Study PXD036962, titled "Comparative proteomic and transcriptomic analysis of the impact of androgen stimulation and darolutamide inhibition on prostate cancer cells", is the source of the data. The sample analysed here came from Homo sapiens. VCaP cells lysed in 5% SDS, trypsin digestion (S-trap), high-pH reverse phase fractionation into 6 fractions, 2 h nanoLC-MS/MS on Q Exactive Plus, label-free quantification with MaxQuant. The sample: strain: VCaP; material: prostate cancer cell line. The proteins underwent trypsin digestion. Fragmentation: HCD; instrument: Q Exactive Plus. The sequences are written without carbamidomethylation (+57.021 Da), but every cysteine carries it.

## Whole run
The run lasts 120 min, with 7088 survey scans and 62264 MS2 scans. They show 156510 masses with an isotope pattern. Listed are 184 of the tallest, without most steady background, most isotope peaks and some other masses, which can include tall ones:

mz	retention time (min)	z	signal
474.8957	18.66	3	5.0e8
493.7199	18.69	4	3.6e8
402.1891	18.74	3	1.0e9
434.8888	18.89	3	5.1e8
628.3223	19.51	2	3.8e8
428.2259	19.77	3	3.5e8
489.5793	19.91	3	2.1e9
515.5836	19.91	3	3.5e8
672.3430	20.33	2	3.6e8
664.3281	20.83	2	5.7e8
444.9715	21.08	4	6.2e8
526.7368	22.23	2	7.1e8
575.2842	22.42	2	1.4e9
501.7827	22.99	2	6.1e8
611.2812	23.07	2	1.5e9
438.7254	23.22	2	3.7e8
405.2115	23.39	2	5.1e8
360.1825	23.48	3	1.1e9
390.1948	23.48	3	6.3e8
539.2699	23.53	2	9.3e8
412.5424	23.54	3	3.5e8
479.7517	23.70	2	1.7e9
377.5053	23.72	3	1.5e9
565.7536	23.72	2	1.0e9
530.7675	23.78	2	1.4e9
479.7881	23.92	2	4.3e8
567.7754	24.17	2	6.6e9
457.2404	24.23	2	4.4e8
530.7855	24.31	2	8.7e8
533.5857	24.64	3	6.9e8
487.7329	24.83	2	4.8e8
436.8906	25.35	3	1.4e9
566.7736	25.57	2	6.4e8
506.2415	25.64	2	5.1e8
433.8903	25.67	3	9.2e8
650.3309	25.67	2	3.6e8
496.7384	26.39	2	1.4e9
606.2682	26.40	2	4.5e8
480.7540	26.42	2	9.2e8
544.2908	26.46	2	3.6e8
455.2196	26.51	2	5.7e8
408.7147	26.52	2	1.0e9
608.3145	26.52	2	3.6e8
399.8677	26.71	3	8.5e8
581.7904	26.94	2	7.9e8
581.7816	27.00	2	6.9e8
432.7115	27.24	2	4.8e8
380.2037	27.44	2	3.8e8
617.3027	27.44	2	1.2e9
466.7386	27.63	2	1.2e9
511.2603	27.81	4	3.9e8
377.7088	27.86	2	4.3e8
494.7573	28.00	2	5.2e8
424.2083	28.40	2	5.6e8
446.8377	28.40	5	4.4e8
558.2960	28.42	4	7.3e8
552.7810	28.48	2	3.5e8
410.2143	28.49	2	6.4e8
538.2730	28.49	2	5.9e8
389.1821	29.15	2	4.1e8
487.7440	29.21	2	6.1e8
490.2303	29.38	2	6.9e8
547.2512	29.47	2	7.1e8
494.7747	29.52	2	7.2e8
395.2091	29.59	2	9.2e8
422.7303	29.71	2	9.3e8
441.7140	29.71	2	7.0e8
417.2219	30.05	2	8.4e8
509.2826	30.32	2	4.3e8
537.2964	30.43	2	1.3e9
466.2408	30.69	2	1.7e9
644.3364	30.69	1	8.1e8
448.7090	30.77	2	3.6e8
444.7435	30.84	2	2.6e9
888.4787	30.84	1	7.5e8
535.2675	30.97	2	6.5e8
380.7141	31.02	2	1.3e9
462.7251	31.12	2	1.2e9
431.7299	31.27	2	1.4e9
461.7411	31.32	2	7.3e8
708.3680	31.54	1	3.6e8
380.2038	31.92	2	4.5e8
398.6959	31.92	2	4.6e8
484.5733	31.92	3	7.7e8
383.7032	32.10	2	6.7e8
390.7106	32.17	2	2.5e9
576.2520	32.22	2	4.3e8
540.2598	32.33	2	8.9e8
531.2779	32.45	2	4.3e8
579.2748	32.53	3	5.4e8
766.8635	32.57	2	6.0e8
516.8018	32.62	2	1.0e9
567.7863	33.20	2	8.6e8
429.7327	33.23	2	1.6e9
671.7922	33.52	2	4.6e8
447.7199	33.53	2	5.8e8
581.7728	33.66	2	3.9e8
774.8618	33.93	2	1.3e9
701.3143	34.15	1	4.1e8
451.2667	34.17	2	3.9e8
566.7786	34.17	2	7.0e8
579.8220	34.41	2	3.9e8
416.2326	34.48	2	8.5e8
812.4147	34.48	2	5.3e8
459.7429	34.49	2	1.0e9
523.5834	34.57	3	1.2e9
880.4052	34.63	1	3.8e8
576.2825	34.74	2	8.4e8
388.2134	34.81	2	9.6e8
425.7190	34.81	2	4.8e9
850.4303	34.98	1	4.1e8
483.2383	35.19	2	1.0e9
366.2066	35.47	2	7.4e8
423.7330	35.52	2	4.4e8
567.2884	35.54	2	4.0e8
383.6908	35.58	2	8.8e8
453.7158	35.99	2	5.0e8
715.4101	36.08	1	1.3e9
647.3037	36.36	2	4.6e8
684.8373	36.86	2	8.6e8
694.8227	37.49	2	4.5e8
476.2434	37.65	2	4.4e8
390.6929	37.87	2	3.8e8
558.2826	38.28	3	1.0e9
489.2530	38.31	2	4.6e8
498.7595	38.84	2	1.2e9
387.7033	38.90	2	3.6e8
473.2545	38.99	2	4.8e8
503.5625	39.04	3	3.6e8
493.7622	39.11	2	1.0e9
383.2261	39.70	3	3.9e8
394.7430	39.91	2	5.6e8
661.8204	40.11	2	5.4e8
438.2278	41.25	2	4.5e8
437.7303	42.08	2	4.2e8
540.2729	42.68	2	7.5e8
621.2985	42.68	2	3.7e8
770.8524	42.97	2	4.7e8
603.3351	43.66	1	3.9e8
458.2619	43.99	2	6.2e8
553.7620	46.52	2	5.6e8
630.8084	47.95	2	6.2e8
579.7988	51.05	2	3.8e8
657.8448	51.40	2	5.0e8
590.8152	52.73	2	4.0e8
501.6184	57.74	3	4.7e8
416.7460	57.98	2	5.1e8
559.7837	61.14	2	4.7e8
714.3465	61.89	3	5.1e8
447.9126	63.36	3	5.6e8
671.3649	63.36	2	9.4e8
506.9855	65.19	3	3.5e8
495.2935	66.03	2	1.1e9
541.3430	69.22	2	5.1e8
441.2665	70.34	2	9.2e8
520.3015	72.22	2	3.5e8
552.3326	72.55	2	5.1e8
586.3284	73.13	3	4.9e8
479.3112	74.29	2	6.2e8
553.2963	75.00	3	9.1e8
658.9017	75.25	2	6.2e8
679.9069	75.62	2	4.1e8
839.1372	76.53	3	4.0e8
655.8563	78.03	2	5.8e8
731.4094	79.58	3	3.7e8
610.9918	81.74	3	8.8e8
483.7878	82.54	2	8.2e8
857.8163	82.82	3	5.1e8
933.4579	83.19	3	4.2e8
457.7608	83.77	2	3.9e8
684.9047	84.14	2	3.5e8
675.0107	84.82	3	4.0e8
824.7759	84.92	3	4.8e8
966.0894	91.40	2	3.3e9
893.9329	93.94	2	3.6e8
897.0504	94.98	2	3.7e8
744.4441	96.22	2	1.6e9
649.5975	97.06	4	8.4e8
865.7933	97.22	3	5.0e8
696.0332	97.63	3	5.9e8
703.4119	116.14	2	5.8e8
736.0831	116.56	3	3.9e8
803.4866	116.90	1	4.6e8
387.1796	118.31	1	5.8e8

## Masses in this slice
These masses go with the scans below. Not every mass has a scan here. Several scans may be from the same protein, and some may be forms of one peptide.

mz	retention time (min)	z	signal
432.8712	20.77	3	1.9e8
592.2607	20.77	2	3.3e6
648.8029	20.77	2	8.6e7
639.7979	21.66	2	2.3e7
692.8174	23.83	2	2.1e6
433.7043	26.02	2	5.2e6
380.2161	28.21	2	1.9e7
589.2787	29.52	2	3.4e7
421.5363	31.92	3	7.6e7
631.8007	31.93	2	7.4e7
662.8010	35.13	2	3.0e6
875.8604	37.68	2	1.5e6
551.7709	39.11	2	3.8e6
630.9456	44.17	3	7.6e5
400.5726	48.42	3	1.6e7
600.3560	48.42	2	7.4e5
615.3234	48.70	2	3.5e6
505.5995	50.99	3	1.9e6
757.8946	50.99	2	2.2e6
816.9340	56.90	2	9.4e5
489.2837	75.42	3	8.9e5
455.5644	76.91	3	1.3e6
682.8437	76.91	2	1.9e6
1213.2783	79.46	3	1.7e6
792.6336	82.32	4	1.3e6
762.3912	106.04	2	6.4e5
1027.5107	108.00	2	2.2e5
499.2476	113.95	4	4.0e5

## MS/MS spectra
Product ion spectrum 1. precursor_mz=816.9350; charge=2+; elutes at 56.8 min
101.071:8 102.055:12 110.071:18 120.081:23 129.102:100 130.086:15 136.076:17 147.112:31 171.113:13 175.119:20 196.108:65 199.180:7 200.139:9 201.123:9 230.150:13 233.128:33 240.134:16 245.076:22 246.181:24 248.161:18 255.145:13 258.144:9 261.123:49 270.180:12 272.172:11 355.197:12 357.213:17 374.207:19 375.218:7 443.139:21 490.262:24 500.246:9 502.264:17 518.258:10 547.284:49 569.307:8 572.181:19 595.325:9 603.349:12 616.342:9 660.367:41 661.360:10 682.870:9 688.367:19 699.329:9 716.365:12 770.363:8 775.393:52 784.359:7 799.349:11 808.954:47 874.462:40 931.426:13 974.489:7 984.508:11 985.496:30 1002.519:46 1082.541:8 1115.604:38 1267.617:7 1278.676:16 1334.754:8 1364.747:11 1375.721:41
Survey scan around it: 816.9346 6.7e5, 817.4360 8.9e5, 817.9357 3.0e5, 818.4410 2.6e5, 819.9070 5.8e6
Marked peaks: {"147.112": "y1 +K", "248.161": "y2 +T", "490.262": "y5 +GGQ", "547.284": "y6 +G", "660.367": "y7 +I", "775.393": "y8 +D", "874.462": "y9 +V", "1002.519": "y10 +Q", "1115.604": "y11 +I", "1278.676": "y12 +Y", "1375.721": "y13 +P", "688.367": "y13++", "258.144": "b2 +(fo)-TK", "355.197": "b3 +P", "518.258": "b4 +Y", "129.102": "y1-H2O", "130.086": "y1-NH3", "984.508": "y10-H2O", "985.496": "y10-NH3", "240.134": "b2-H2O", "500.246": "b4-H2O", "102.055": "a1", "230.150": "a2", "171.113": "int(IG)", "233.128": "int(PY-CO)", "261.123": "int(PY)", "374.207": "int(PYI)", "502.264": "int(PYIQ)", "716.365": "int(PYIQVD)", "101.071": "immonium Q", "136.076": "immonium Y"}
Candidate: (fo)-TKPYIQVDIGGGQTK
Certainty: 55%
Alternatives: TK(fo)PYIQVDIGGGQTK (prob. 35%)
Source protein: Endoplasmic reticulum chaperone BiP (HSPA5, P11021)

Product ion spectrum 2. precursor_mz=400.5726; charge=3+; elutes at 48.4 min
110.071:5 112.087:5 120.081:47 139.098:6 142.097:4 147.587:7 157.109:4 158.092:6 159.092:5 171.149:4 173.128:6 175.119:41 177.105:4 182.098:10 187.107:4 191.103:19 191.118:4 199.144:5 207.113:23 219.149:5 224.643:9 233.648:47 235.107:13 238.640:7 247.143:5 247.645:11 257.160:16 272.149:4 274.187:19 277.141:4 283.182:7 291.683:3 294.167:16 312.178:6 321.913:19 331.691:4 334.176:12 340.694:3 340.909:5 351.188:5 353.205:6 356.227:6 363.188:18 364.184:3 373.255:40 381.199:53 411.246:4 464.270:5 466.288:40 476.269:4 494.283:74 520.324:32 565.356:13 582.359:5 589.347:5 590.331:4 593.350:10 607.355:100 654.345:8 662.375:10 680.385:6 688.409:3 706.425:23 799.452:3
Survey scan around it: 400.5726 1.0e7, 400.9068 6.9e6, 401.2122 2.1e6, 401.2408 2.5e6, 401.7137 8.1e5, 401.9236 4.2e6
Marked peaks: {"175.119": "y1 +R", "274.187": "y2 +V", "373.255": "y3 +V", "520.324": "y4 +F", "607.355": "y5 +S", "706.425": "y6 +V", "294.167": "b2 +RH", "147.587": "b2++", "381.199": "b3 +S", "191.103": "b3++", "494.283": "b4 +L", "247.645": "b4++", "593.350": "b5 +V", "680.385": "b6 +S", "340.694": "b6++", "157.109": "y1-H2O", "158.092": "y1-NH3", "257.160": "y2-NH3", "356.227": "y3-NH3", "589.347": "y5-H2O", "590.331": "y5-NH3", "688.409": "y6-H2O", "277.141": "b2-NH3", "363.188": "b3-H2O", "182.098": "b3-H2O++", "476.269": "b4-H2O", "238.640": "b4-H2O++", "662.375": "b6-H2O", "331.691": "b6-H2O++", "353.205": "a3", "466.288": "a4", "565.356": "a5", "171.149": "int(VV-CO)", "187.107": "int(VS)", "199.144": "int(VV)", "207.113": "int(SF-CO)", "219.149": "int(FV-CO)", "235.107": "int(SF)", "247.143": "int(FV)", "334.176": "int(VSF)", "110.071": "immonium H", "112.087": "immonium R-NH3", "120.081": "immonium F"}
Candidate: RHSLVSFVVR
Certainty: 99%
Source protein: Spondin-2 (SPON2, Q9BUD6)

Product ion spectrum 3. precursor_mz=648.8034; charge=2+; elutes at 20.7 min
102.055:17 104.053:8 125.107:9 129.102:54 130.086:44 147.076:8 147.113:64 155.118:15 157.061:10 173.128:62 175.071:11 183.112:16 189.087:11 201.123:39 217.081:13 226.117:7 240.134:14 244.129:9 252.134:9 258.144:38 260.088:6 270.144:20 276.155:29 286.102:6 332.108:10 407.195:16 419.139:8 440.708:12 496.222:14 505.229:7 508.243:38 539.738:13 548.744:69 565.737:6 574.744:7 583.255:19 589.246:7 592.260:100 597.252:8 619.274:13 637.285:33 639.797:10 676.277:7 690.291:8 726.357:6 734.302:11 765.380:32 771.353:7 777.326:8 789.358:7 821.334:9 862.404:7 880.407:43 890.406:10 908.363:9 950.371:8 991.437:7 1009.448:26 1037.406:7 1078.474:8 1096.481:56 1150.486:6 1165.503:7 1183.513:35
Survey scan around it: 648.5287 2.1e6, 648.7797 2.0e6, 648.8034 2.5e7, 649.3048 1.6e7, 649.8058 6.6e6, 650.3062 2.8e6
Marked peaks: {"147.113": "y1 +K", "276.155": "y2 +E", "407.195": "y3 +M", "508.243": "y4 +T", "637.285": "y5 +E", "765.380": "y6 +K", "880.407": "y7 +D", "440.708": "y7++", "1009.448": "y8 +E", "505.229": "y8++", "1096.481": "y9 +S", "548.744": "y9++", "1183.513": "y10 +S", "592.260": "y10++", "201.123": "b2 +LS", "789.358": "b7", "890.406": "b8 +T", "1150.486": "b10 +ME", "129.102": "y1-H2O", "130.086": "y1-NH3", "258.144": "y2-H2O", "619.274": "y5-H2O", "862.404": "y7-H2O", "991.437": "y8-H2O", "496.222": "y8-H2O++", "1078.474": "y9-H2O", "539.738": "y9-H2O++", "1165.503": "y10-H2O", "583.255": "y10-H2O++", "183.112": "b2-H2O", "270.144": "b3-H2O", "771.353": "b7-H2O", "173.128": "a2", "639.797": "precursor-H2O++", "147.076": "int(SS-CO)", "157.061": "int(SS-H2O)", "175.071": "int(SS)", "189.087": "int(SE-CO)", "217.081": "int(SE)", "244.129": "int(DK)", "332.108": "int(SED)", "419.139": "int(SSED)", "102.055": "immonium E", "104.053": "immonium M"}
Candidate: LSSEDKETMEK
Certainty: 99%
Source protein: Endoplasmic reticulum chaperone BiP (HSPA5, P11021)

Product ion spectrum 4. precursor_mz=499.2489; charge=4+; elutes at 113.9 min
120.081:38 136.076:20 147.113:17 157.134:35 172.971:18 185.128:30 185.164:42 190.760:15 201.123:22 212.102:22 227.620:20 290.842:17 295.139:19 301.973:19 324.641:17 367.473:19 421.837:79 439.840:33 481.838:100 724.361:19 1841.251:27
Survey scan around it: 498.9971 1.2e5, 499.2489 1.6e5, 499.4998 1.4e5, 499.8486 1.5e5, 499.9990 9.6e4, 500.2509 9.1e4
Marked peaks: none made
Candidate: no confident match

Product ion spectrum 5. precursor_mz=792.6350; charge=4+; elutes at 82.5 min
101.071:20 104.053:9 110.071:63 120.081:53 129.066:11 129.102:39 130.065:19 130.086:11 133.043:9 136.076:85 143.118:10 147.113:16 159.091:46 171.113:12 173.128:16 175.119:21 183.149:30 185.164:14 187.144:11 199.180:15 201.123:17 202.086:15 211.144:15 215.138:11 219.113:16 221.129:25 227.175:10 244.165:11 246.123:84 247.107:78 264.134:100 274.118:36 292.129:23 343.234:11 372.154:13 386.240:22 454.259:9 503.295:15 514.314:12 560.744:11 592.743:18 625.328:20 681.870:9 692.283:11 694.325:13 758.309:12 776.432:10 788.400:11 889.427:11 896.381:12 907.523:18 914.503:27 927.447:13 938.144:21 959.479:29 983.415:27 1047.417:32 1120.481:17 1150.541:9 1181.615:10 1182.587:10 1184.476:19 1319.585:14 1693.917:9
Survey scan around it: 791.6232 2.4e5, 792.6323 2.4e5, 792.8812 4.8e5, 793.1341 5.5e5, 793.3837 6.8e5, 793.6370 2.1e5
Marked peaks: {"175.119": "y1 +R", "1047.417": "y8", "1184.476": "y9 +H", "592.743": "y9++", "692.283": "y12++ +GAA", "889.427": "y23+++", "959.479": "y25+++ +PL", "292.129": "b2 +QY", "983.415": "y8-CH4SO", "1120.481": "y9-CH4SO", "560.744": "y9-CH4SO++", "274.118": "b2-H2O", "372.154": "b3-NH3", "788.400": "b6-NH3", "1181.615": "b10-NH3", "101.071": "a1", "264.134": "a2", "129.066": "int(GA)", "143.118": "int(LG-CO)", "171.113": "int(LG)", "173.128": "int(SL-CO)", "183.149": "int(PL-CO)", "199.180": "int(LL-CO)", "201.123": "int(SL)", "211.144": "int(PL)", "227.175": "int(LL)", "514.314": "int(PLFR)", "104.053": "immonium M", "110.071": "immonium H", "120.081": "immonium F", "136.076": "immonium Y", "159.091": "immonium W"}
Candidate: QYPLFRPPAQWSSLLGAAHSSDYSM(ox)WR
Certainty: 60%
Source protein: Spondin-2 (SPON2, Q9BUD6), if the peptide is right

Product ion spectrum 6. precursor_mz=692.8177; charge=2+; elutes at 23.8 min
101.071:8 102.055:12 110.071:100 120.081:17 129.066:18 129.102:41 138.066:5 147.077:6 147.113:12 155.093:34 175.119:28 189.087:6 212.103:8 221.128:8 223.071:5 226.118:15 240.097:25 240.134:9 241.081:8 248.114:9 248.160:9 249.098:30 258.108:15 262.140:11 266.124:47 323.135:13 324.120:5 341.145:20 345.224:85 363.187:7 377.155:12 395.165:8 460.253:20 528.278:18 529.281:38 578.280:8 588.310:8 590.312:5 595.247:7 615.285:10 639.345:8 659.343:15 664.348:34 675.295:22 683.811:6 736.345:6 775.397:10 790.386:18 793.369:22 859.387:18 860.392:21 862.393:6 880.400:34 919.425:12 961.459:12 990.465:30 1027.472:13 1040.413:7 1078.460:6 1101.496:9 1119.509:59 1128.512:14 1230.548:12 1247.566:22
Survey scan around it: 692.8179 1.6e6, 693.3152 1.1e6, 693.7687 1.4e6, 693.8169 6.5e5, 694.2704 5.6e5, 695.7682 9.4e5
Marked peaks: {"175.119": "y1 +R", "345.224": "y3 +AV", "460.253": "y4 +N(deam)", "588.310": "y5 +Q", "659.343": "y6 +A", "790.386": "y7 +M", "919.425": "y8 +E", "990.465": "y9 +A", "1119.509": "y10 +E", "1247.566": "y11 +Q", "266.124": "b2 +HQ", "395.165": "b3 +E", "595.247": "b5 +AE", "1040.413": "b9", "1101.496": "y10-H2O", "1230.548": "y11-NH3", "615.285": "y11-H2O++", "248.114": "b2-H2O", "249.098": "b2-NH3", "377.155": "b3-H2O", "683.811": "precursor-H2O++", "240.097": "int(QE-H2O)", "258.108": "int(QE)", "101.071": "immonium Q", "102.055": "immonium E", "110.071": "immonium H"}
Candidate: HQEAEMAQN(deam)AVR
Certainty: 99%
Source protein: Catenin beta-1 (CTNNB1, P35222)

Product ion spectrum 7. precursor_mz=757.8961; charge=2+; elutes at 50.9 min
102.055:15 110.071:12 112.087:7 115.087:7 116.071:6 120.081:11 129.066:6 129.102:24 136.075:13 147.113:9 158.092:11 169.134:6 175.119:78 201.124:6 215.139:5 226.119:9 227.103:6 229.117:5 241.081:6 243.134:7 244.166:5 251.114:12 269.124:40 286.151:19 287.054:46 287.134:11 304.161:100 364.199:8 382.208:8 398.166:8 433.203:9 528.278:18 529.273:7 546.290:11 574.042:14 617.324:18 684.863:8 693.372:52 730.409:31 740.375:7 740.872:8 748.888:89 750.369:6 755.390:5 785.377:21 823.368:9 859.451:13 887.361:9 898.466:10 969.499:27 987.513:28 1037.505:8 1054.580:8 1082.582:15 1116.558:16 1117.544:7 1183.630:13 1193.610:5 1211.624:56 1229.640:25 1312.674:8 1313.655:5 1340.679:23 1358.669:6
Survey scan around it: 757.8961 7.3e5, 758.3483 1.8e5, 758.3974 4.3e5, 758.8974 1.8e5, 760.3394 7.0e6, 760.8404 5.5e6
Marked peaks: {"175.119": "y1 +R", "304.161": "y2 +E", "433.203": "y3 +E", "546.290": "y4 +L", "617.324": "y5 +A", "730.409": "y6 +L", "859.451": "y7 +E", "987.513": "y8 +Q", "1116.558": "y9 +E", "1229.640": "y10 +L", "693.372": "y11++ +R", "286.151": "b2 +ER", "528.278": "b4 +LE", "785.377": "b6 +QE", "898.466": "b7 +L", "969.499": "b8 +A", "1082.582": "b9 +L", "1211.624": "b10 +E", "1340.679": "b11 +E", "158.092": "y1-NH3", "287.134": "y2-NH3", "684.863": "y11-NH3++", "269.124": "b2-NH3", "382.208": "b3-NH3", "1193.610": "b10-H2O", "102.055": "a1", "1183.630": "a10", "1312.674": "a11", "748.888": "precursor-H2O++", "215.139": "int(LE-CO)", "243.134": "int(LE)", "112.087": "immonium R-NH3"}
Candidate: ERLEQELALEER
Certainty: 99%
Source protein: SWI/SNF-related matrix-associated actin-dependent regulator of chromatin subfamily E member 1-related (HMG20B, Q9P0W2)

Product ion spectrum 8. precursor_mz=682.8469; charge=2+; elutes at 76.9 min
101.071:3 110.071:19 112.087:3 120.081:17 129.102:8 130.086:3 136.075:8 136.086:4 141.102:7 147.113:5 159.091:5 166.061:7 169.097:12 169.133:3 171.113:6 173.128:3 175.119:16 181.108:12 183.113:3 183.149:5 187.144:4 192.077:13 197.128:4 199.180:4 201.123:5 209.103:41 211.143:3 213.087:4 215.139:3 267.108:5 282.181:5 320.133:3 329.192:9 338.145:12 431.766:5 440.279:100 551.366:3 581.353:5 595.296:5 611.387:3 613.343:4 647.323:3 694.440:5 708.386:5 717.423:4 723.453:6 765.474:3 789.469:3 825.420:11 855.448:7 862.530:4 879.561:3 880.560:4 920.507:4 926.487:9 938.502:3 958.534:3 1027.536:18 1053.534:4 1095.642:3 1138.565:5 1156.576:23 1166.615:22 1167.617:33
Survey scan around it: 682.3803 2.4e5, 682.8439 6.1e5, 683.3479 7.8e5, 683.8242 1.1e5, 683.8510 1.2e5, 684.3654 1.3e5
Marked peaks: {"175.119": "y1 +R", "595.296": "y4 +SWF", "708.386": "y5 +L", "855.448": "y6 +F", "926.487": "y7 +A", "1027.536": "y8 +T", "1156.576": "y9 +E", "647.323": "y10++ +H", "209.103": "b2 +AH", "338.145": "b3 +E", "1138.565": "y9-H2O", "320.133": "b3-H2O", "181.108": "a2", "110.071": "immonium H", "112.087": "immonium R-NH3", "120.081": "immonium F", "159.091": "immonium W"}
Candidate: AHETAFLSWFR
Certainty: 90%
Source protein: Transmembrane protein 160 (TMEM160, Q9NX00)

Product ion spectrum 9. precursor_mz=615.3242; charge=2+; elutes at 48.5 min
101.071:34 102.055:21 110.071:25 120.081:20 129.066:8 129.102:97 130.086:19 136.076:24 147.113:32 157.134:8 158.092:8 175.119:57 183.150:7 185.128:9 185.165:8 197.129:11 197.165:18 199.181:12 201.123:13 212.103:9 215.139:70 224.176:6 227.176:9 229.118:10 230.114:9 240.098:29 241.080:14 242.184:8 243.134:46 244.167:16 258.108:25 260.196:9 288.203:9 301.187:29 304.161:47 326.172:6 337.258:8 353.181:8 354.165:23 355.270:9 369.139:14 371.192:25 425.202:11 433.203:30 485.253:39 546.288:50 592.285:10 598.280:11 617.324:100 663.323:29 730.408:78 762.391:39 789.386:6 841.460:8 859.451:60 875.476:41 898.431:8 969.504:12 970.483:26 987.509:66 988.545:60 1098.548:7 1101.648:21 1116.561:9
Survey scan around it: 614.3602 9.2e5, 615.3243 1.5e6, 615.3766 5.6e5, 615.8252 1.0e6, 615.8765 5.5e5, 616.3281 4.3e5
Compared with scan 7, the neutral mass is about 285.14 Da lighter. Shared peaks include that scan's y2, y3, y4, y5, y6, y7, y8 and y9. Shifted by that mass: scan 7's b4 to 243.134 (b2 here).
Marked peaks: {"175.119": "y1 +R", "304.161": "y2 +E", "433.203": "y3 +E", "546.288": "y4 +L", "617.324": "y5 +A", "730.408": "y6 +L", "859.451": "y7 +E", "987.509": "y8 +Q", "1116.561": "y9 +E", "243.134": "b2 +LE", "371.192": "b3 +Q", "158.092": "y1-NH3", "969.504": "y8-H2O", "970.483": "y8-NH3", "485.253": "y8-H2O++", "1098.548": "y9-H2O", "353.181": "b3-H2O", "354.165": "b3-NH3", "215.139": "a2", "157.134": "int(LA-CO)", "185.128": "int(LA)", "230.114": "int(EQ-CO)", "240.098": "int(EQ-H2O)", "258.108": "int(EQ)", "101.071": "immonium Q", "102.055": "immonium E"}
Candidate: LEQELALEER
Certainty: 99%
Source protein: SWI/SNF-related matrix-associated actin-dependent regulator of chromatin subfamily E member 1-related (HMG20B, Q9P0W2)

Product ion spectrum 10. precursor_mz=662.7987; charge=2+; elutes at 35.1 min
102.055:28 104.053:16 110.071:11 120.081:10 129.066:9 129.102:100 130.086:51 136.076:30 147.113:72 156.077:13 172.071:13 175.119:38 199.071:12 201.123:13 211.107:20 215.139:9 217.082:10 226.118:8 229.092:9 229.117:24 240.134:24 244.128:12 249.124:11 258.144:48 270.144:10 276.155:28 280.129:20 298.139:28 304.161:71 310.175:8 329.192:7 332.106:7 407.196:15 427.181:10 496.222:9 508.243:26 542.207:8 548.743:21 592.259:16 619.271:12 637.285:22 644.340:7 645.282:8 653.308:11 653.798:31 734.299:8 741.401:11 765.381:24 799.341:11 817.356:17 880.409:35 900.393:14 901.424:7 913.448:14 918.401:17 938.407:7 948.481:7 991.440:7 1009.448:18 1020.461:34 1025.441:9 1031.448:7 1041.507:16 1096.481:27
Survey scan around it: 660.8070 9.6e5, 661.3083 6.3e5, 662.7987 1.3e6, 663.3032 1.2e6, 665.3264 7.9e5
Relative to scan 3, this peptide measures about 27.99 Da heavier. Recurring here: that scan's y4, y5, y6, y7, y8, y9, y9++ and y10++. Shifted by that mass: that scan's b2 to 229.117, b7 to 817.356, b8 to 918.401.
Marked peaks: {"147.113": "y1 +K", "276.155": "y2 +E", "407.196": "y3 +M", "508.243": "y4 +T", "637.285": "y5 +E", "765.381": "y6 +K", "880.409": "y7 +D", "1009.448": "y8 +E", "1096.481": "y9 +S", "548.743": "y9++", "592.259": "y10++ +S", "229.117": "b2 +(fo)-LS", "817.356": "b7", "918.401": "b8 +T", "129.102": "y1-H2O", "130.086": "y1-NH3", "258.144": "y2-H2O", "619.271": "y5-H2O", "991.440": "y8-H2O", "496.222": "y8-H2O++", "211.107": "b2-H2O", "298.139": "b3-H2O", "427.181": "b4-H2O", "542.207": "b5-H2O", "799.341": "b7-H2O", "900.393": "b8-H2O", "201.123": "a2", "653.798": "precursor-H2O++", "199.071": "int(SE-H2O)", "217.082": "int(SE)", "244.128": "int(DK)", "332.106": "int(SED)", "102.055": "immonium E", "104.053": "immonium M"}
Candidate: (fo)-LSSEDKETMEK
Certainty: 90%
Source protein: Endoplasmic reticulum chaperone BiP (HSPA5, P11021)

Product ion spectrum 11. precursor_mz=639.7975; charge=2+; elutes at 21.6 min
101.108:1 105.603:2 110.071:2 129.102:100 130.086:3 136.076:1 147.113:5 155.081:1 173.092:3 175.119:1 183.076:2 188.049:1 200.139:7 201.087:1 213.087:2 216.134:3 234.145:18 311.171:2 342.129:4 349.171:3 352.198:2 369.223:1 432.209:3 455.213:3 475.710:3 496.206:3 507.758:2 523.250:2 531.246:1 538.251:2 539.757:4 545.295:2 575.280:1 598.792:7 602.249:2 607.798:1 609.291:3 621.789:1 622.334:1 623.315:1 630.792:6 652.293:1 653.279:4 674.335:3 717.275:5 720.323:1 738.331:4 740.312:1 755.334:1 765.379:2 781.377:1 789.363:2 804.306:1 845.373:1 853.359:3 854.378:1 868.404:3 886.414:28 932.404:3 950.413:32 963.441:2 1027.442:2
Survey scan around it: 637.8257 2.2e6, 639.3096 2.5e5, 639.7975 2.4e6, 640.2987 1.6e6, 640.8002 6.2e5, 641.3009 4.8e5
Marked peaks: {"147.113": "y1 +K", "234.145": "y2 +S", "349.171": "y3 +D", "496.206": "y4 +M(ox)", "609.291": "y5 +L", "738.331": "y6 +E", "853.359": "y7 +D", "950.413": "y8 +P", "475.710": "y8++", "539.757": "y9++ +K", "575.280": "y10++ +A", "201.087": "b2 +EA", "129.102": "y1-H2O", "130.086": "y1-NH3", "216.134": "y2-H2O", "432.209": "y4-CH4SO", "545.295": "y5-CH4SO", "674.335": "y6-CH4SO", "720.323": "y6-H2O", "789.363": "y7-CH4SO", "886.414": "y8-CH4SO", "932.404": "y8-H2O", "507.758": "y9-CH4SO++", "531.246": "y9-NH3++", "183.076": "b2-H2O", "311.171": "b3-H2O", "523.250": "b5-H2O", "652.293": "b6-H2O", "653.279": "b6-NH3", "765.379": "b7-H2O", "1027.442": "b9-H2O", "173.092": "a2", "607.798": "precursor-CH4SO++", "630.792": "precursor-H2O++", "342.129": "int(PDE)", "455.213": "int(PDEL)", "602.249": "int(PDELM(ox))", "717.275": "int(PDELM(ox)D)", "101.108": "immonium K"}
Candidate: EAKPDELM(ox)DSK
Certainty: 99%
Source protein: Vesicle-associated membrane protein-associated protein A (VAPA, Q9P0L0)

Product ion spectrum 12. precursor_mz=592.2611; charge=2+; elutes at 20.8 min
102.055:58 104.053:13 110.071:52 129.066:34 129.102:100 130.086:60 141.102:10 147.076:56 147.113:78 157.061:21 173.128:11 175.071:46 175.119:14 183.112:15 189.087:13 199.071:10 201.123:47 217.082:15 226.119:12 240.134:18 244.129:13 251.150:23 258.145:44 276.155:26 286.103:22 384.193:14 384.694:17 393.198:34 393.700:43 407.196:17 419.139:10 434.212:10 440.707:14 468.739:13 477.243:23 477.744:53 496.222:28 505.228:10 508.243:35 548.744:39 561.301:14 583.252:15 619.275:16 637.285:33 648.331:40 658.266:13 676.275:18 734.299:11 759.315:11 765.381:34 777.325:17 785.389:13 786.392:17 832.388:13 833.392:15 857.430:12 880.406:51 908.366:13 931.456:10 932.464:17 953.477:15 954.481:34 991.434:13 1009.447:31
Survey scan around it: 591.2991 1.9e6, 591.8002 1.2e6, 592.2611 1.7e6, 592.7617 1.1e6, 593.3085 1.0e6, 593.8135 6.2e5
Against scan 3, this peptide measures about 113.08 Da lighter. The two peak together, so the shorter may have broken off the longer in the ion source. Recurring here: scan 3's y4, y5, y6, y7, y7++, y8, y8++ and y9++. Moved by the same mass: scan 3's b7 to 676.275 (b6 here), b8 to 777.325 (b7 here).
Marked peaks: {"147.113": "y1 +K", "276.155": "y2 +E", "407.196": "y3 +M", "508.243": "y4 +T", "637.285": "y5 +E", "765.381": "y6 +K", "880.406": "y7 +D", "440.707": "y7++", "1009.447": "y8 +E", "505.228": "y8++", "548.744": "y9++ +S", "175.071": "b2 +SS", "419.139": "b4 +ED", "676.275": "b6 +KE", "777.325": "b7 +T", "908.366": "b8 +M", "129.102": "y1-H2O", "130.086": "y1-NH3", "258.145": "y2-H2O", "619.275": "y5-H2O", "991.434": "y8-H2O", "496.222": "y8-H2O++", "157.061": "b2-H2O", "286.103": "b3-H2O", "658.266": "b6-H2O", "759.315": "b7-H2O", "147.076": "a2", "583.252": "precursor-H2O++", "189.087": "int(SE-CO)", "199.071": "int(SE-H2O)", "217.082": "int(SE)", "244.129": "int(DK)", "102.055": "immonium E", "104.053": "immonium M"}
Candidate: SSEDKETMEK
Certainty: 99%
Source protein: Endoplasmic reticulum chaperone BiP (HSPA5, P11021)

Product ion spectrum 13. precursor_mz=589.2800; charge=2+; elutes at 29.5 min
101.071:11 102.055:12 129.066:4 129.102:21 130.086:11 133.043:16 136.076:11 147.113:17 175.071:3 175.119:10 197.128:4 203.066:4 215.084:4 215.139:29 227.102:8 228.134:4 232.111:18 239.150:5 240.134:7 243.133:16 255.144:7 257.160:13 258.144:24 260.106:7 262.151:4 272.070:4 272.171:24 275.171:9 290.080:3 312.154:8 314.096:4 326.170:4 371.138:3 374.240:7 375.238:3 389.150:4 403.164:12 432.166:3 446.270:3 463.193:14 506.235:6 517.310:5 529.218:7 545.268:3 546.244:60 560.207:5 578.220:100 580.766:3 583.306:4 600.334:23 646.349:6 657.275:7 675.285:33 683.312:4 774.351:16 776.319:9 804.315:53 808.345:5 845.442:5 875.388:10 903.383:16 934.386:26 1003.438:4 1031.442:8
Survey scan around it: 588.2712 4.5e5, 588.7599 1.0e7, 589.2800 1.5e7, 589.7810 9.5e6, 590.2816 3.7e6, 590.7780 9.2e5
Marked peaks: {"147.113": "y1 +K", "275.171": "y2 +Q", "374.240": "y3 +V", "600.334": "y5 +PE", "463.193": "b3 +(fo)-RYD", "578.220": "b4 +D", "804.315": "b6 +PE", "903.383": "b7 +V", "1031.442": "b8 +Q", "129.102": "y1-H2O", "130.086": "y1-NH3", "257.160": "y2-H2O", "258.144": "y2-NH3", "583.306": "y5-NH3", "560.207": "b4-H2O", "776.319": "a6", "875.388": "a7", "580.766": "precursor-NH3++", "227.102": "int(PE)", "228.134": "int(VQ)", "326.170": "int(PEV)", "101.071": "immonium Q", "102.055": "immonium E", "136.076": "immonium Y"}
Candidate: (fo)-RYDDPEVQK
Certainty: 70%
Source protein: Stress-70 protein, mitochondrial (HSPA9, P38646), if the peptide is right

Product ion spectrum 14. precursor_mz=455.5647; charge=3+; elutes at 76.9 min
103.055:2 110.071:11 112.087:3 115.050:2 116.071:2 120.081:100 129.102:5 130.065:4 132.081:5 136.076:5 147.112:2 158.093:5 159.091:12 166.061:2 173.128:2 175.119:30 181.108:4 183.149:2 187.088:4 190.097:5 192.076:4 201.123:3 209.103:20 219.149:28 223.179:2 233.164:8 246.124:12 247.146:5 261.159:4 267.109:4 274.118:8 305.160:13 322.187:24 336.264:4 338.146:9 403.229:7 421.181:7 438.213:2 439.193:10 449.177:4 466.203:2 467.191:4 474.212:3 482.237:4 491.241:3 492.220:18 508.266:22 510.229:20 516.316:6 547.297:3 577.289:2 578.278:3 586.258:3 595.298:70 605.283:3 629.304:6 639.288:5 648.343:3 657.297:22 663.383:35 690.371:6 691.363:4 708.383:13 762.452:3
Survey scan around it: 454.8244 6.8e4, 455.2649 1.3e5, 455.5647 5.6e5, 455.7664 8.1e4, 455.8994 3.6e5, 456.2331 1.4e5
Same neutral mass as scan 8, at another charge and at about the same time. Shared peaks include scan 8's b2, b3, y1, y4 and y5.
Marked peaks: {"175.119": "y1 +R", "322.187": "y2 +F", "508.266": "y3 +W", "595.298": "y4 +S", "708.383": "y5 +L", "209.103": "b2 +AH", "338.146": "b3 +E", "439.193": "b4 +T", "510.229": "b5 +A", "657.297": "b6 +F", "158.093": "y1-NH3", "305.160": "y2-NH3", "491.241": "y3-NH3", "246.124": "y3-NH3++", "577.289": "y4-H2O", "690.371": "y5-H2O", "421.181": "b4-H2O", "492.220": "b5-H2O", "639.288": "b6-H2O", "181.108": "a2", "482.237": "a5", "629.304": "a6", "173.128": "int(LS-CO)", "201.123": "int(LS)", "233.164": "int(FL-CO)", "261.159": "int(FL)", "267.109": "int(HE)", "274.118": "int(SW)", "110.071": "immonium H", "112.087": "immonium R-NH3", "120.081": "immonium F", "159.091": "immonium W"}
Candidate: AHETAFLSWFR
Certainty: 99%
Source protein: Transmembrane protein 160 (TMEM160, Q9NX00)
Likely also present: FVFLLDR, 2+, precursor 455.26. Ions: b2 247.146, y3 403.229, y4 516.316, y5 663.383, y6 762.452

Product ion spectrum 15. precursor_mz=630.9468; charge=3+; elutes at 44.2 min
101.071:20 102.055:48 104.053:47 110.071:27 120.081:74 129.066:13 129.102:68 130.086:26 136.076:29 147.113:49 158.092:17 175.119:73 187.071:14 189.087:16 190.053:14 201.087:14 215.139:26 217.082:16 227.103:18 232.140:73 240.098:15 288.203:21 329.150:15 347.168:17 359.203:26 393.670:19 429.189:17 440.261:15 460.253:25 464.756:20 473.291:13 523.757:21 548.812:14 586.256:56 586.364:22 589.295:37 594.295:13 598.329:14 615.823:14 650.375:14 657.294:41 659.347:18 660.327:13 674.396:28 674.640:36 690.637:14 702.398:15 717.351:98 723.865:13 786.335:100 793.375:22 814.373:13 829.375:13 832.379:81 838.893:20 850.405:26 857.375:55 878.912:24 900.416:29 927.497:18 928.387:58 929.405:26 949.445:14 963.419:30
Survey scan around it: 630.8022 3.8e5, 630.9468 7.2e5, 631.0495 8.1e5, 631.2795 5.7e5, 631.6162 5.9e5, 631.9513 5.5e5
Marked peaks: {"175.119": "y1 +R", "232.140": "y2 +G", "347.168": "y3 +D", "460.253": "y4 +L", "589.295": "y5 +E", "660.327": "y6 +A", "717.351": "y7 +G", "832.379": "y8 +D", "963.419": "y9 +M", "586.256": "b5", "657.294": "b6 +A", "329.150": "b6++", "786.335": "b7 +E", "393.670": "b7++", "857.375": "b8 +A", "429.189": "b8++", "158.092": "y1-NH3", "814.373": "y8-H2O", "829.375": "a8", "129.066": "int(GA)", "187.071": "int(DA)", "201.087": "int(AE)", "101.071": "immonium Q", "102.055": "immonium E", "104.053": "immonium M"}
Candidate: RDAQDAEAAMDGAELDGR
Certainty: 99%
Source protein: Serine/arginine-rich splicing factor 8 (SRSF8, Q9BRL6)

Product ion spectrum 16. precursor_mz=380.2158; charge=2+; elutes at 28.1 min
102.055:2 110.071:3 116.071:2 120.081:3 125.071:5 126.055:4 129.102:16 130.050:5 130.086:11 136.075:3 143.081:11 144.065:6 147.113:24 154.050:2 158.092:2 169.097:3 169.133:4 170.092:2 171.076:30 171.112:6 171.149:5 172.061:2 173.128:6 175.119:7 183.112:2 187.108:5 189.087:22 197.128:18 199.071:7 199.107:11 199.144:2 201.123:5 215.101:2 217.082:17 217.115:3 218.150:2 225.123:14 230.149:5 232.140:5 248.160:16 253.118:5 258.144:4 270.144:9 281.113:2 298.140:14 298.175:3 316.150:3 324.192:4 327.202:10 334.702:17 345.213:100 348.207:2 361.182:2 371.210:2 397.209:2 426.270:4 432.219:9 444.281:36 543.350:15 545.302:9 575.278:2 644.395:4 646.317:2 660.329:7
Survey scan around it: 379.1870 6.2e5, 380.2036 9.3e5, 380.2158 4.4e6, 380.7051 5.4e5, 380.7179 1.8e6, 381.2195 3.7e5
Marked peaks: {"147.113": "y1 +K", "248.160": "y2 +T", "345.213": "y3 +P", "444.281": "y4 +V", "543.350": "y5 +V", "644.395": "y6 +T", "217.082": "b2 +N(deam)T", "316.150": "b3 +V", "129.102": "y1-H2O", "130.086": "y1-NH3", "230.149": "y2-H2O", "327.202": "y3-H2O", "426.270": "y4-H2O", "199.071": "b2-H2O", "298.140": "b3-H2O", "397.209": "b4-H2O", "189.087": "a2", "371.210": "precursor-H2O++", "169.133": "int(VP-CO)", "171.112": "int(PT-CO)", "171.149": "int(VV-CO)", "173.128": "int(TV-CO)", "183.112": "int(TV-H2O)", "197.128": "int(VP)", "199.107": "int(PT)", "199.144": "int(VV)", "201.123": "int(TV)", "298.175": "int(VPT)"}
Candidate: N(deam)TVVPTK
Certainty: 99%
Source protein: Endoplasmic reticulum chaperone BiP (HSPA5, P11021)

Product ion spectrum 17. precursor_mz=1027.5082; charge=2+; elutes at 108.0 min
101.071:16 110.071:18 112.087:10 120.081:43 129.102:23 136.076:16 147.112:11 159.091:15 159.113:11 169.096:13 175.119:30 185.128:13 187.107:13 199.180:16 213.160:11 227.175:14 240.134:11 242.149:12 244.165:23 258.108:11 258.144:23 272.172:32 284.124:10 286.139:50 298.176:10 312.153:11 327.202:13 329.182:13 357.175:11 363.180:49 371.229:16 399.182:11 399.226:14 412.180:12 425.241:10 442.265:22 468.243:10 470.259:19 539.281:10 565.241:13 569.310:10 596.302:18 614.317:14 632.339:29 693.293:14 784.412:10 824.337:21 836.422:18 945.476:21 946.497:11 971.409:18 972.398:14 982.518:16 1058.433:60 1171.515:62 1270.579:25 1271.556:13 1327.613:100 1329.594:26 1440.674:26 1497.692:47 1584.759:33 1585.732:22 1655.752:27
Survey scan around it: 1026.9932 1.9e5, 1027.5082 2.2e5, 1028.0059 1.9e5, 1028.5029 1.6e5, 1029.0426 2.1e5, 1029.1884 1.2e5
Marked peaks: {"175.119": "y1 +R", "363.180": "y3 +MG", "565.241": "y5 +SD", "693.293": "y6 +Q", "824.337": "y7 +M", "971.409": "y8 +F", "1058.433": "y9 +S", "1171.515": "y10 +I", "1270.579": "y11 +V", "1327.613": "y12 +G", "1440.674": "y13 +I", "1497.692": "y14 +G", "1584.759": "y15 +S", "286.139": "b3 +N(deam)GL", "399.226": "b4 +L", "470.259": "b5 +A", "614.317": "b7 +SG", "784.412": "b9 +IG", "539.281": "b6-H2O", "596.302": "b7-H2O", "258.144": "a3", "371.229": "a4", "442.265": "a5", "185.128": "int(LA)", "199.180": "int(LL-CO)", "213.160": "int(VI)", "227.175": "int(LL)", "327.202": "int(GIGV)", "329.182": "int(LASG)", "101.071": "immonium Q", "112.087": "immonium R-NH3", "120.081": "immonium F"}
Candidate: N(deam)GLLASGIGVISFMQSDMGR
Certainty: 98%
Source protein: Transmembrane protein 160 (TMEM160, Q9NX00)

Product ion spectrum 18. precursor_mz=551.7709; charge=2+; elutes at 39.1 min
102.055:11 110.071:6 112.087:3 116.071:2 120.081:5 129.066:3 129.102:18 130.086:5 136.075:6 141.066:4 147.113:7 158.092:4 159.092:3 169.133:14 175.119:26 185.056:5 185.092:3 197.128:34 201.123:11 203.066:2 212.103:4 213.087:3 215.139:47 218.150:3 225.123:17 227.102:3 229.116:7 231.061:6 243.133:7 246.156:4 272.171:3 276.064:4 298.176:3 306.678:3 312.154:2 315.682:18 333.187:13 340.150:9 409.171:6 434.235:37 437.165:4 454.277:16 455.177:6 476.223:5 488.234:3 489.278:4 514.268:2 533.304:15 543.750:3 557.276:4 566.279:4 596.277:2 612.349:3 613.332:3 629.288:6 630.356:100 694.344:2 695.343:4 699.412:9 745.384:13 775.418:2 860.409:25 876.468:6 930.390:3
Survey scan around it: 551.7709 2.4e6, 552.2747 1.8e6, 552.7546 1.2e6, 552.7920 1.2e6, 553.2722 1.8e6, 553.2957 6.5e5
Marked peaks: {"175.119": "y1 +R", "246.156": "y2 +A", "333.187": "y3 +S", "434.235": "y4 +T", "533.304": "y5 +V", "630.356": "y6 +P", "315.682": "y6++", "745.384": "y7 +D", "860.409": "y8 +D", "243.133": "b2 +EL", "158.092": "y1-NH3", "612.349": "y6-H2O", "613.332": "y6-NH3", "306.678": "y6-H2O++", "225.123": "b2-H2O", "340.150": "b3-H2O", "455.177": "b4-H2O", "102.055": "a1", "215.139": "a2", "169.133": "int(PV-CO)", "185.092": "int(DP-CO)", "197.128": "int(PV)", "201.123": "int(VT)", "203.066": "int(DD-CO)", "213.087": "int(DP)", "229.116": "int(LD)", "231.061": "int(DD)", "298.176": "int(PVT)", "312.154": "int(DPV)", "112.087": "immonium R-NH3"}
Candidate: ELDDPVTSAR
Certainty: 99%
Source protein: Arf-GAP with Rho-GAP domain, ANK repeat and PH domain-containing protein 3 (ARAP3, Q8WWN8)

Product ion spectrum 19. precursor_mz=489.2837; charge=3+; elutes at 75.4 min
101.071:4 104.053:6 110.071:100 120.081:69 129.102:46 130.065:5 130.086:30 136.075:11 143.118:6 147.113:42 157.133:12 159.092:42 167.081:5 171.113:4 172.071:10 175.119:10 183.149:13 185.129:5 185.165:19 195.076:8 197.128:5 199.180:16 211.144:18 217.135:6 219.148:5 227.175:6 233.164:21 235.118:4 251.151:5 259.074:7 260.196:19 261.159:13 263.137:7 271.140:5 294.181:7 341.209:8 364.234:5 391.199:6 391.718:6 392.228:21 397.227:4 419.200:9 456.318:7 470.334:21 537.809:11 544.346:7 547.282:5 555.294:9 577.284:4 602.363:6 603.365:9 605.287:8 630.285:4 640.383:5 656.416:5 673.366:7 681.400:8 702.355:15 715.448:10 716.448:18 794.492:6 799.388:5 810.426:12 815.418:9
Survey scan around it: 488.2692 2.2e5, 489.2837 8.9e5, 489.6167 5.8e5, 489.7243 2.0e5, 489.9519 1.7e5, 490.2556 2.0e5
Marked peaks: {"147.113": "y1 +K", "260.196": "y2 +I", "470.334": "y4 +PL", "656.416": "y5 +W", "537.809": "y9++", "392.228": "b3 +(fo)-LLH", "673.366": "b6 +PPS", "810.426": "b7 +H", "547.282": "b9++ +WP", "129.102": "y1-H2O", "130.086": "y1-NH3", "227.175": "a2", "364.234": "a3", "110.071": "immonium H", "159.092": "immonium W"}
Candidate: (fo)-LLHPPSHWPLIK
Certainty: 65%
Source protein: Catenin beta-1 (CTNNB1, P35222), if the peptide is right

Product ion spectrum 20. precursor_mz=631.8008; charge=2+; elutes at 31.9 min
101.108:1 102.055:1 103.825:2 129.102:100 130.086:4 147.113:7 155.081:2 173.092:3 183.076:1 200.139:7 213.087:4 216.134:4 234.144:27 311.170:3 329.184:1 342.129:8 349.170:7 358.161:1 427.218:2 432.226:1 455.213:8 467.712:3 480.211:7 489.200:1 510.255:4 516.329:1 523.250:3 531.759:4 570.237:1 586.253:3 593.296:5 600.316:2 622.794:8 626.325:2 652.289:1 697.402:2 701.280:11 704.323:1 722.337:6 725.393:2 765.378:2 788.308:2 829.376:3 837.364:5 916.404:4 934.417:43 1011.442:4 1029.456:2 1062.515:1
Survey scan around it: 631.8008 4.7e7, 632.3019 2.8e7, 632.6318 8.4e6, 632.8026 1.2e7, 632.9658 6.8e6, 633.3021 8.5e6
Against scan 11, this peptide measures about 15.99 Da lighter. Recurring here: scan 11's y1, y2 and y3. Moved by the same mass: scan 11's y4 to 480.211, y5 to 593.296, y6 to 722.337, y7 to 837.364, y8 to 934.417.
Marked peaks: {"147.113": "y1 +K", "234.144": "y2 +S", "349.170": "y3 +D", "480.211": "y4 +M", "593.296": "y5 +L", "722.337": "y6 +E", "837.364": "y7 +D", "934.417": "y8 +P", "467.712": "y8++", "1062.515": "y9 +K", "531.759": "y9++", "329.184": "b3 +EAK", "1029.456": "b9", "129.102": "y1-H2O", "130.086": "y1-NH3", "216.134": "y2-H2O", "704.323": "y6-H2O", "916.404": "y8-H2O", "183.076": "b2-H2O", "311.170": "b3-H2O", "523.250": "b5-H2O", "652.289": "b6-H2O", "765.378": "b7-H2O", "1011.442": "b9-H2O", "102.055": "a1", "173.092": "a2", "622.794": "precursor-H2O++", "200.139": "int(AK)", "213.087": "int(PD)", "342.129": "int(PDE)", "358.161": "int(DEL)", "455.213": "int(PDEL)", "489.200": "int(DELM)", "586.253": "int(PDELM)", "701.280": "int(PDELMD)", "101.108": "immonium K"}
Candidate: EAKPDELMDSK
Certainty: 99%
Source protein: Vesicle-associated membrane protein-associated protein A (VAPA, Q9P0L0)

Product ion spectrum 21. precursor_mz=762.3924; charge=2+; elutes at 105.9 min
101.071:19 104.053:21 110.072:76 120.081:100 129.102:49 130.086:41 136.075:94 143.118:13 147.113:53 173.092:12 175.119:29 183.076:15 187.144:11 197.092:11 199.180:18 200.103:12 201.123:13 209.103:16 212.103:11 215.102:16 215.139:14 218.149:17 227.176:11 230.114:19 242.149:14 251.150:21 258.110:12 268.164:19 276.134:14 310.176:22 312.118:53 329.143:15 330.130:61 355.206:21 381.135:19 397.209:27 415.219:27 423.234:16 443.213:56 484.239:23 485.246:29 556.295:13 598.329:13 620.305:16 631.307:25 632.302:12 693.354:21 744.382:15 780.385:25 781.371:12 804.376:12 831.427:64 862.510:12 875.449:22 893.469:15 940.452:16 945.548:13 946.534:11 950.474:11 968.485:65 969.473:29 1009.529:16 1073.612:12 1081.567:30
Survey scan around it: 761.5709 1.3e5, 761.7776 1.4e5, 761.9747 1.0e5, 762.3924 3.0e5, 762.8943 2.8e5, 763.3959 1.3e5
Marked peaks: {"147.113": "y1 +K", "310.176": "y2 +Y", "397.209": "y3 +S", "484.239": "y4 +S", "631.307": "y5 +F", "744.382": "y6 +I", "831.427": "y7 +S", "968.485": "y8 +H", "1081.567": "y9 +L", "215.102": "b2 +(fo)-VS", "330.130": "b3 +D", "443.213": "b4 +I", "556.295": "b5 +L", "693.354": "b6 +H", "780.385": "b7 +S", "893.469": "b8 +I", "129.102": "y1-H2O", "130.086": "y1-NH3", "950.474": "y8-H2O", "197.092": "b2-H2O", "312.118": "b3-H2O", "875.449": "b8-H2O", "415.219": "a4", "199.180": "int(IL-CO)", "201.123": "int(SI)", "227.176": "int(IL)", "251.150": "int(LH)", "485.246": "int(HSIF)", "110.072": "immonium H", "120.081": "immonium F", "136.075": "immonium Y"}
Candidate: (fo)-VSDILHSIFSSYK
Certainty: 90%
Source protein: Importin-5 (IPO5, O00410)

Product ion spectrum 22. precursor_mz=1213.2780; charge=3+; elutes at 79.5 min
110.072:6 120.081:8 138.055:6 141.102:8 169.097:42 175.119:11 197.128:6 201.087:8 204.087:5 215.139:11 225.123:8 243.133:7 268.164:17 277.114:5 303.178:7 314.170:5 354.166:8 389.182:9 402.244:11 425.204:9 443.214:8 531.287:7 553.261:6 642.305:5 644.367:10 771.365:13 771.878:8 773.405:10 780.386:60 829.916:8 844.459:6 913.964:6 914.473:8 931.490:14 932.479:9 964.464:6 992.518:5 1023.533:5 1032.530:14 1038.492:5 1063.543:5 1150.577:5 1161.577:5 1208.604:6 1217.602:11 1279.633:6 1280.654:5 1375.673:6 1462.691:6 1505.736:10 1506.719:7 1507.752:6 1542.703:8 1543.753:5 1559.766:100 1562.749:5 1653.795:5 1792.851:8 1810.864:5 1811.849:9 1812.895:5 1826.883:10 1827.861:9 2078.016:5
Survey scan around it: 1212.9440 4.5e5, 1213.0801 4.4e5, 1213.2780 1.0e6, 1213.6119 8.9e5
Marked peaks: {"175.119": "y1 +R", "303.178": "y2 +Q", "402.244": "y3 +V", "531.287": "y4 +E", "644.367": "y5 +L", "773.405": "y6 +E", "844.459": "y7 +A", "931.490": "y8 +S", "1032.530": "y9 +T", "1217.602": "y11 +GQ", "1375.673": "y13 +GT", "1462.691": "y14 +S", "1559.766": "y15 +P", "780.386": "y15++", "829.916": "y16++ +V", "913.964": "y18++ +PA", "243.133": "b2 +EI", "443.214": "b4 +EA", "771.365": "b8", "1505.736": "b15", "1810.864": "b18 +FSA", "2078.016": "b21 +PAV", "914.473": "y8-NH3", "771.878": "y15-NH3++", "225.123": "b2-H2O", "354.166": "b3-H2O", "425.204": "b4-H2O", "553.261": "b6-H2O", "1792.851": "b18-H2O", "215.139": "a2", "141.102": "int(AP-CO)", "169.097": "int(AP)", "197.128": "int(VP)", "201.087": "int(EA)", "268.164": "int(PAV)", "314.170": "int(IEA)", "110.072": "immonium H", "120.081": "immonium F"}
Candidate: EIEAAGEALQSVHAVFSAPAVPSGTGQTSAELEVQR at M+1
Certainty: 95%
Source protein: Spondin-2 (SPON2, Q9BUD6)

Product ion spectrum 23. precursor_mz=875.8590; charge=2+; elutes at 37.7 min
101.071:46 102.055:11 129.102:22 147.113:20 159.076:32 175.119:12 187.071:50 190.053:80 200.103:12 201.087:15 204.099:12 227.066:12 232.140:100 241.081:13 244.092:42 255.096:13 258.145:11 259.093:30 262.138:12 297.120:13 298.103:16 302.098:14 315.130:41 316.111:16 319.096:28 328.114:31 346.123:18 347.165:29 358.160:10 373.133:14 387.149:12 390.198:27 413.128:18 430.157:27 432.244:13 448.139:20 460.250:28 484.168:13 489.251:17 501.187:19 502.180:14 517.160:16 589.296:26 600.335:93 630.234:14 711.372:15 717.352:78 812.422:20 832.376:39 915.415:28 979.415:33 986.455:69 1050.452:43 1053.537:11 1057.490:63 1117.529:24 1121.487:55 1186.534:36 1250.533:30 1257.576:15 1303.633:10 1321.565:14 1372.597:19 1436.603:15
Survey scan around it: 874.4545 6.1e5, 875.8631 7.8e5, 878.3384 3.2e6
Relative to scan 15, the neutral mass is about 140.12 Da lighter. Recurring here: scan 15's y1, y2, y3, y4, y5, y7 and y8.
Marked peaks: {"175.119": "y1 +R", "232.140": "y2 +G", "347.165": "y3 +D", "460.250": "y4 +L", "589.296": "y5 +E", "717.352": "y7 +GA", "832.376": "y8 +D", "979.415": "y9 +M(ox)", "1050.452": "y10 +A", "1121.487": "y11 +A", "1250.533": "y12 +E", "1321.565": "y13 +A", "1436.603": "y14 +D", "187.071": "b2 +DA", "315.130": "b3 +Q", "430.157": "b4 +D", "501.187": "b5 +A", "630.234": "b6 +E", "915.415": "y9-CH4SO", "986.455": "y10-CH4SO", "1057.490": "y11-CH4SO", "1186.534": "y12-CH4SO", "1257.576": "y13-CH4SO", "1372.597": "y14-CH4SO", "297.120": "b3-H2O", "298.103": "b3-NH3", "413.128": "b4-NH3", "484.168": "b5-NH3", "159.076": "a2", "200.103": "int(AQ)", "201.087": "int(AE)", "244.092": "int(QD)", "316.111": "int(DAE)", "358.160": "int(ELD)", "373.133": "int(DGAE)", "387.149": "int(DAEA)", "101.071": "immonium Q", "102.055": "immonium E"}
Candidate: DAQDAEAAM(ox)DGAELDGR
Certainty: 90%
Source protein: Serine/arginine-rich splicing factor 8 (SRSF8, Q9BRL6)

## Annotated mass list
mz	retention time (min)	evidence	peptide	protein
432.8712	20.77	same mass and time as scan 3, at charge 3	LSSEDKETMEK	HSPA5
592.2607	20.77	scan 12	SSEDKETMEK	HSPA5
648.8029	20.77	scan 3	LSSEDKETMEK	HSPA5
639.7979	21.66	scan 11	EAKPDELM(ox)DSK	VAPA
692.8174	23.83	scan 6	HQEAEMAQN(deam)AVR	CTNNB1
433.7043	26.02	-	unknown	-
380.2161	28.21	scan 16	N(deam)TVVPTK	HSPA5
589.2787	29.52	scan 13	(fo)-RYDDPEVQK (uncertain)	HSPA9, if the peptide is right
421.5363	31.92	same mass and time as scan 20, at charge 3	EAKPDELMDSK	VAPA
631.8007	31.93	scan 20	EAKPDELMDSK	VAPA
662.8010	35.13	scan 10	(fo)-LSSEDKETMEK	HSPA5
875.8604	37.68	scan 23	DAQDAEAAM(ox)DGAELDGR	SRSF8
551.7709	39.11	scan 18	ELDDPVTSAR	ARAP3
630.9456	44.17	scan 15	RDAQDAEAAMDGAELDGR	SRSF8
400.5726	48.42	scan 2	RHSLVSFVVR	SPON2
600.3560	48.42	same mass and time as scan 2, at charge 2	RHSLVSFVVR	SPON2
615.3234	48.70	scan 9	LEQELALEER	HMG20B
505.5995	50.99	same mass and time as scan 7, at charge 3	ERLEQELALEER	HMG20B
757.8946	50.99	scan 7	ERLEQELALEER	HMG20B
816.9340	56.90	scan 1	(fo)-TKPYIQVDIGGGQTK (site uncertain)	HSPA5
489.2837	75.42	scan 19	(fo)-LLHPPSHWPLIK (uncertain)	CTNNB1, if the peptide is right
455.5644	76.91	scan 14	AHETAFLSWFR	TMEM160
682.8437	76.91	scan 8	AHETAFLSWFR	TMEM160
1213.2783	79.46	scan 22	EIEAAGEALQSVHAVFSAPAVPSGTGQTSAELEVQR at M+1	SPON2
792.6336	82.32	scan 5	QYPLFRPPAQWSSLLGAAHSSDYSM(ox)WR (uncertain)	SPON2, if the peptide is right
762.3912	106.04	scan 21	(fo)-VSDILHSIFSSYK	IPO5
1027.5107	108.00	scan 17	N(deam)GLLASGIGVISFMQSDMGR	TMEM160
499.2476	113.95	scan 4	unknown	-

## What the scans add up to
- Scans 1, 3, 10, 12 and 16: 4 peptides of Endoplasmic reticulum chaperone BiP (HSPA5, P11021). These scans cover residues 124-138, 440-446 and 586-596 of its 654 residues.
- Scans 2 and 22: 2 peptides of Spondin-2 (SPON2, Q9BUD6). These scans cover residues 109-154 of its 331 residues. Scan 5 may belong here too.
- Scans 7 and 9: 2 peptides of SWI/SNF-related matrix-associated actin-dependent regulator of chromatin subfamily E member 1-related (HMG20B, Q9P0W2). These scans cover residues 232-243 of its 317 residues.
- Scans 8, 14 and 17: 2 peptides of Transmembrane protein 160 (TMEM160, Q9NX00). These scans cover residues 66-96 of its 188 residues.
- Scans 15 and 23: 2 peptides of Serine/arginine-rich splicing factor 8 (SRSF8, Q9BRL6). These scans cover residues 66-83 of its 282 residues.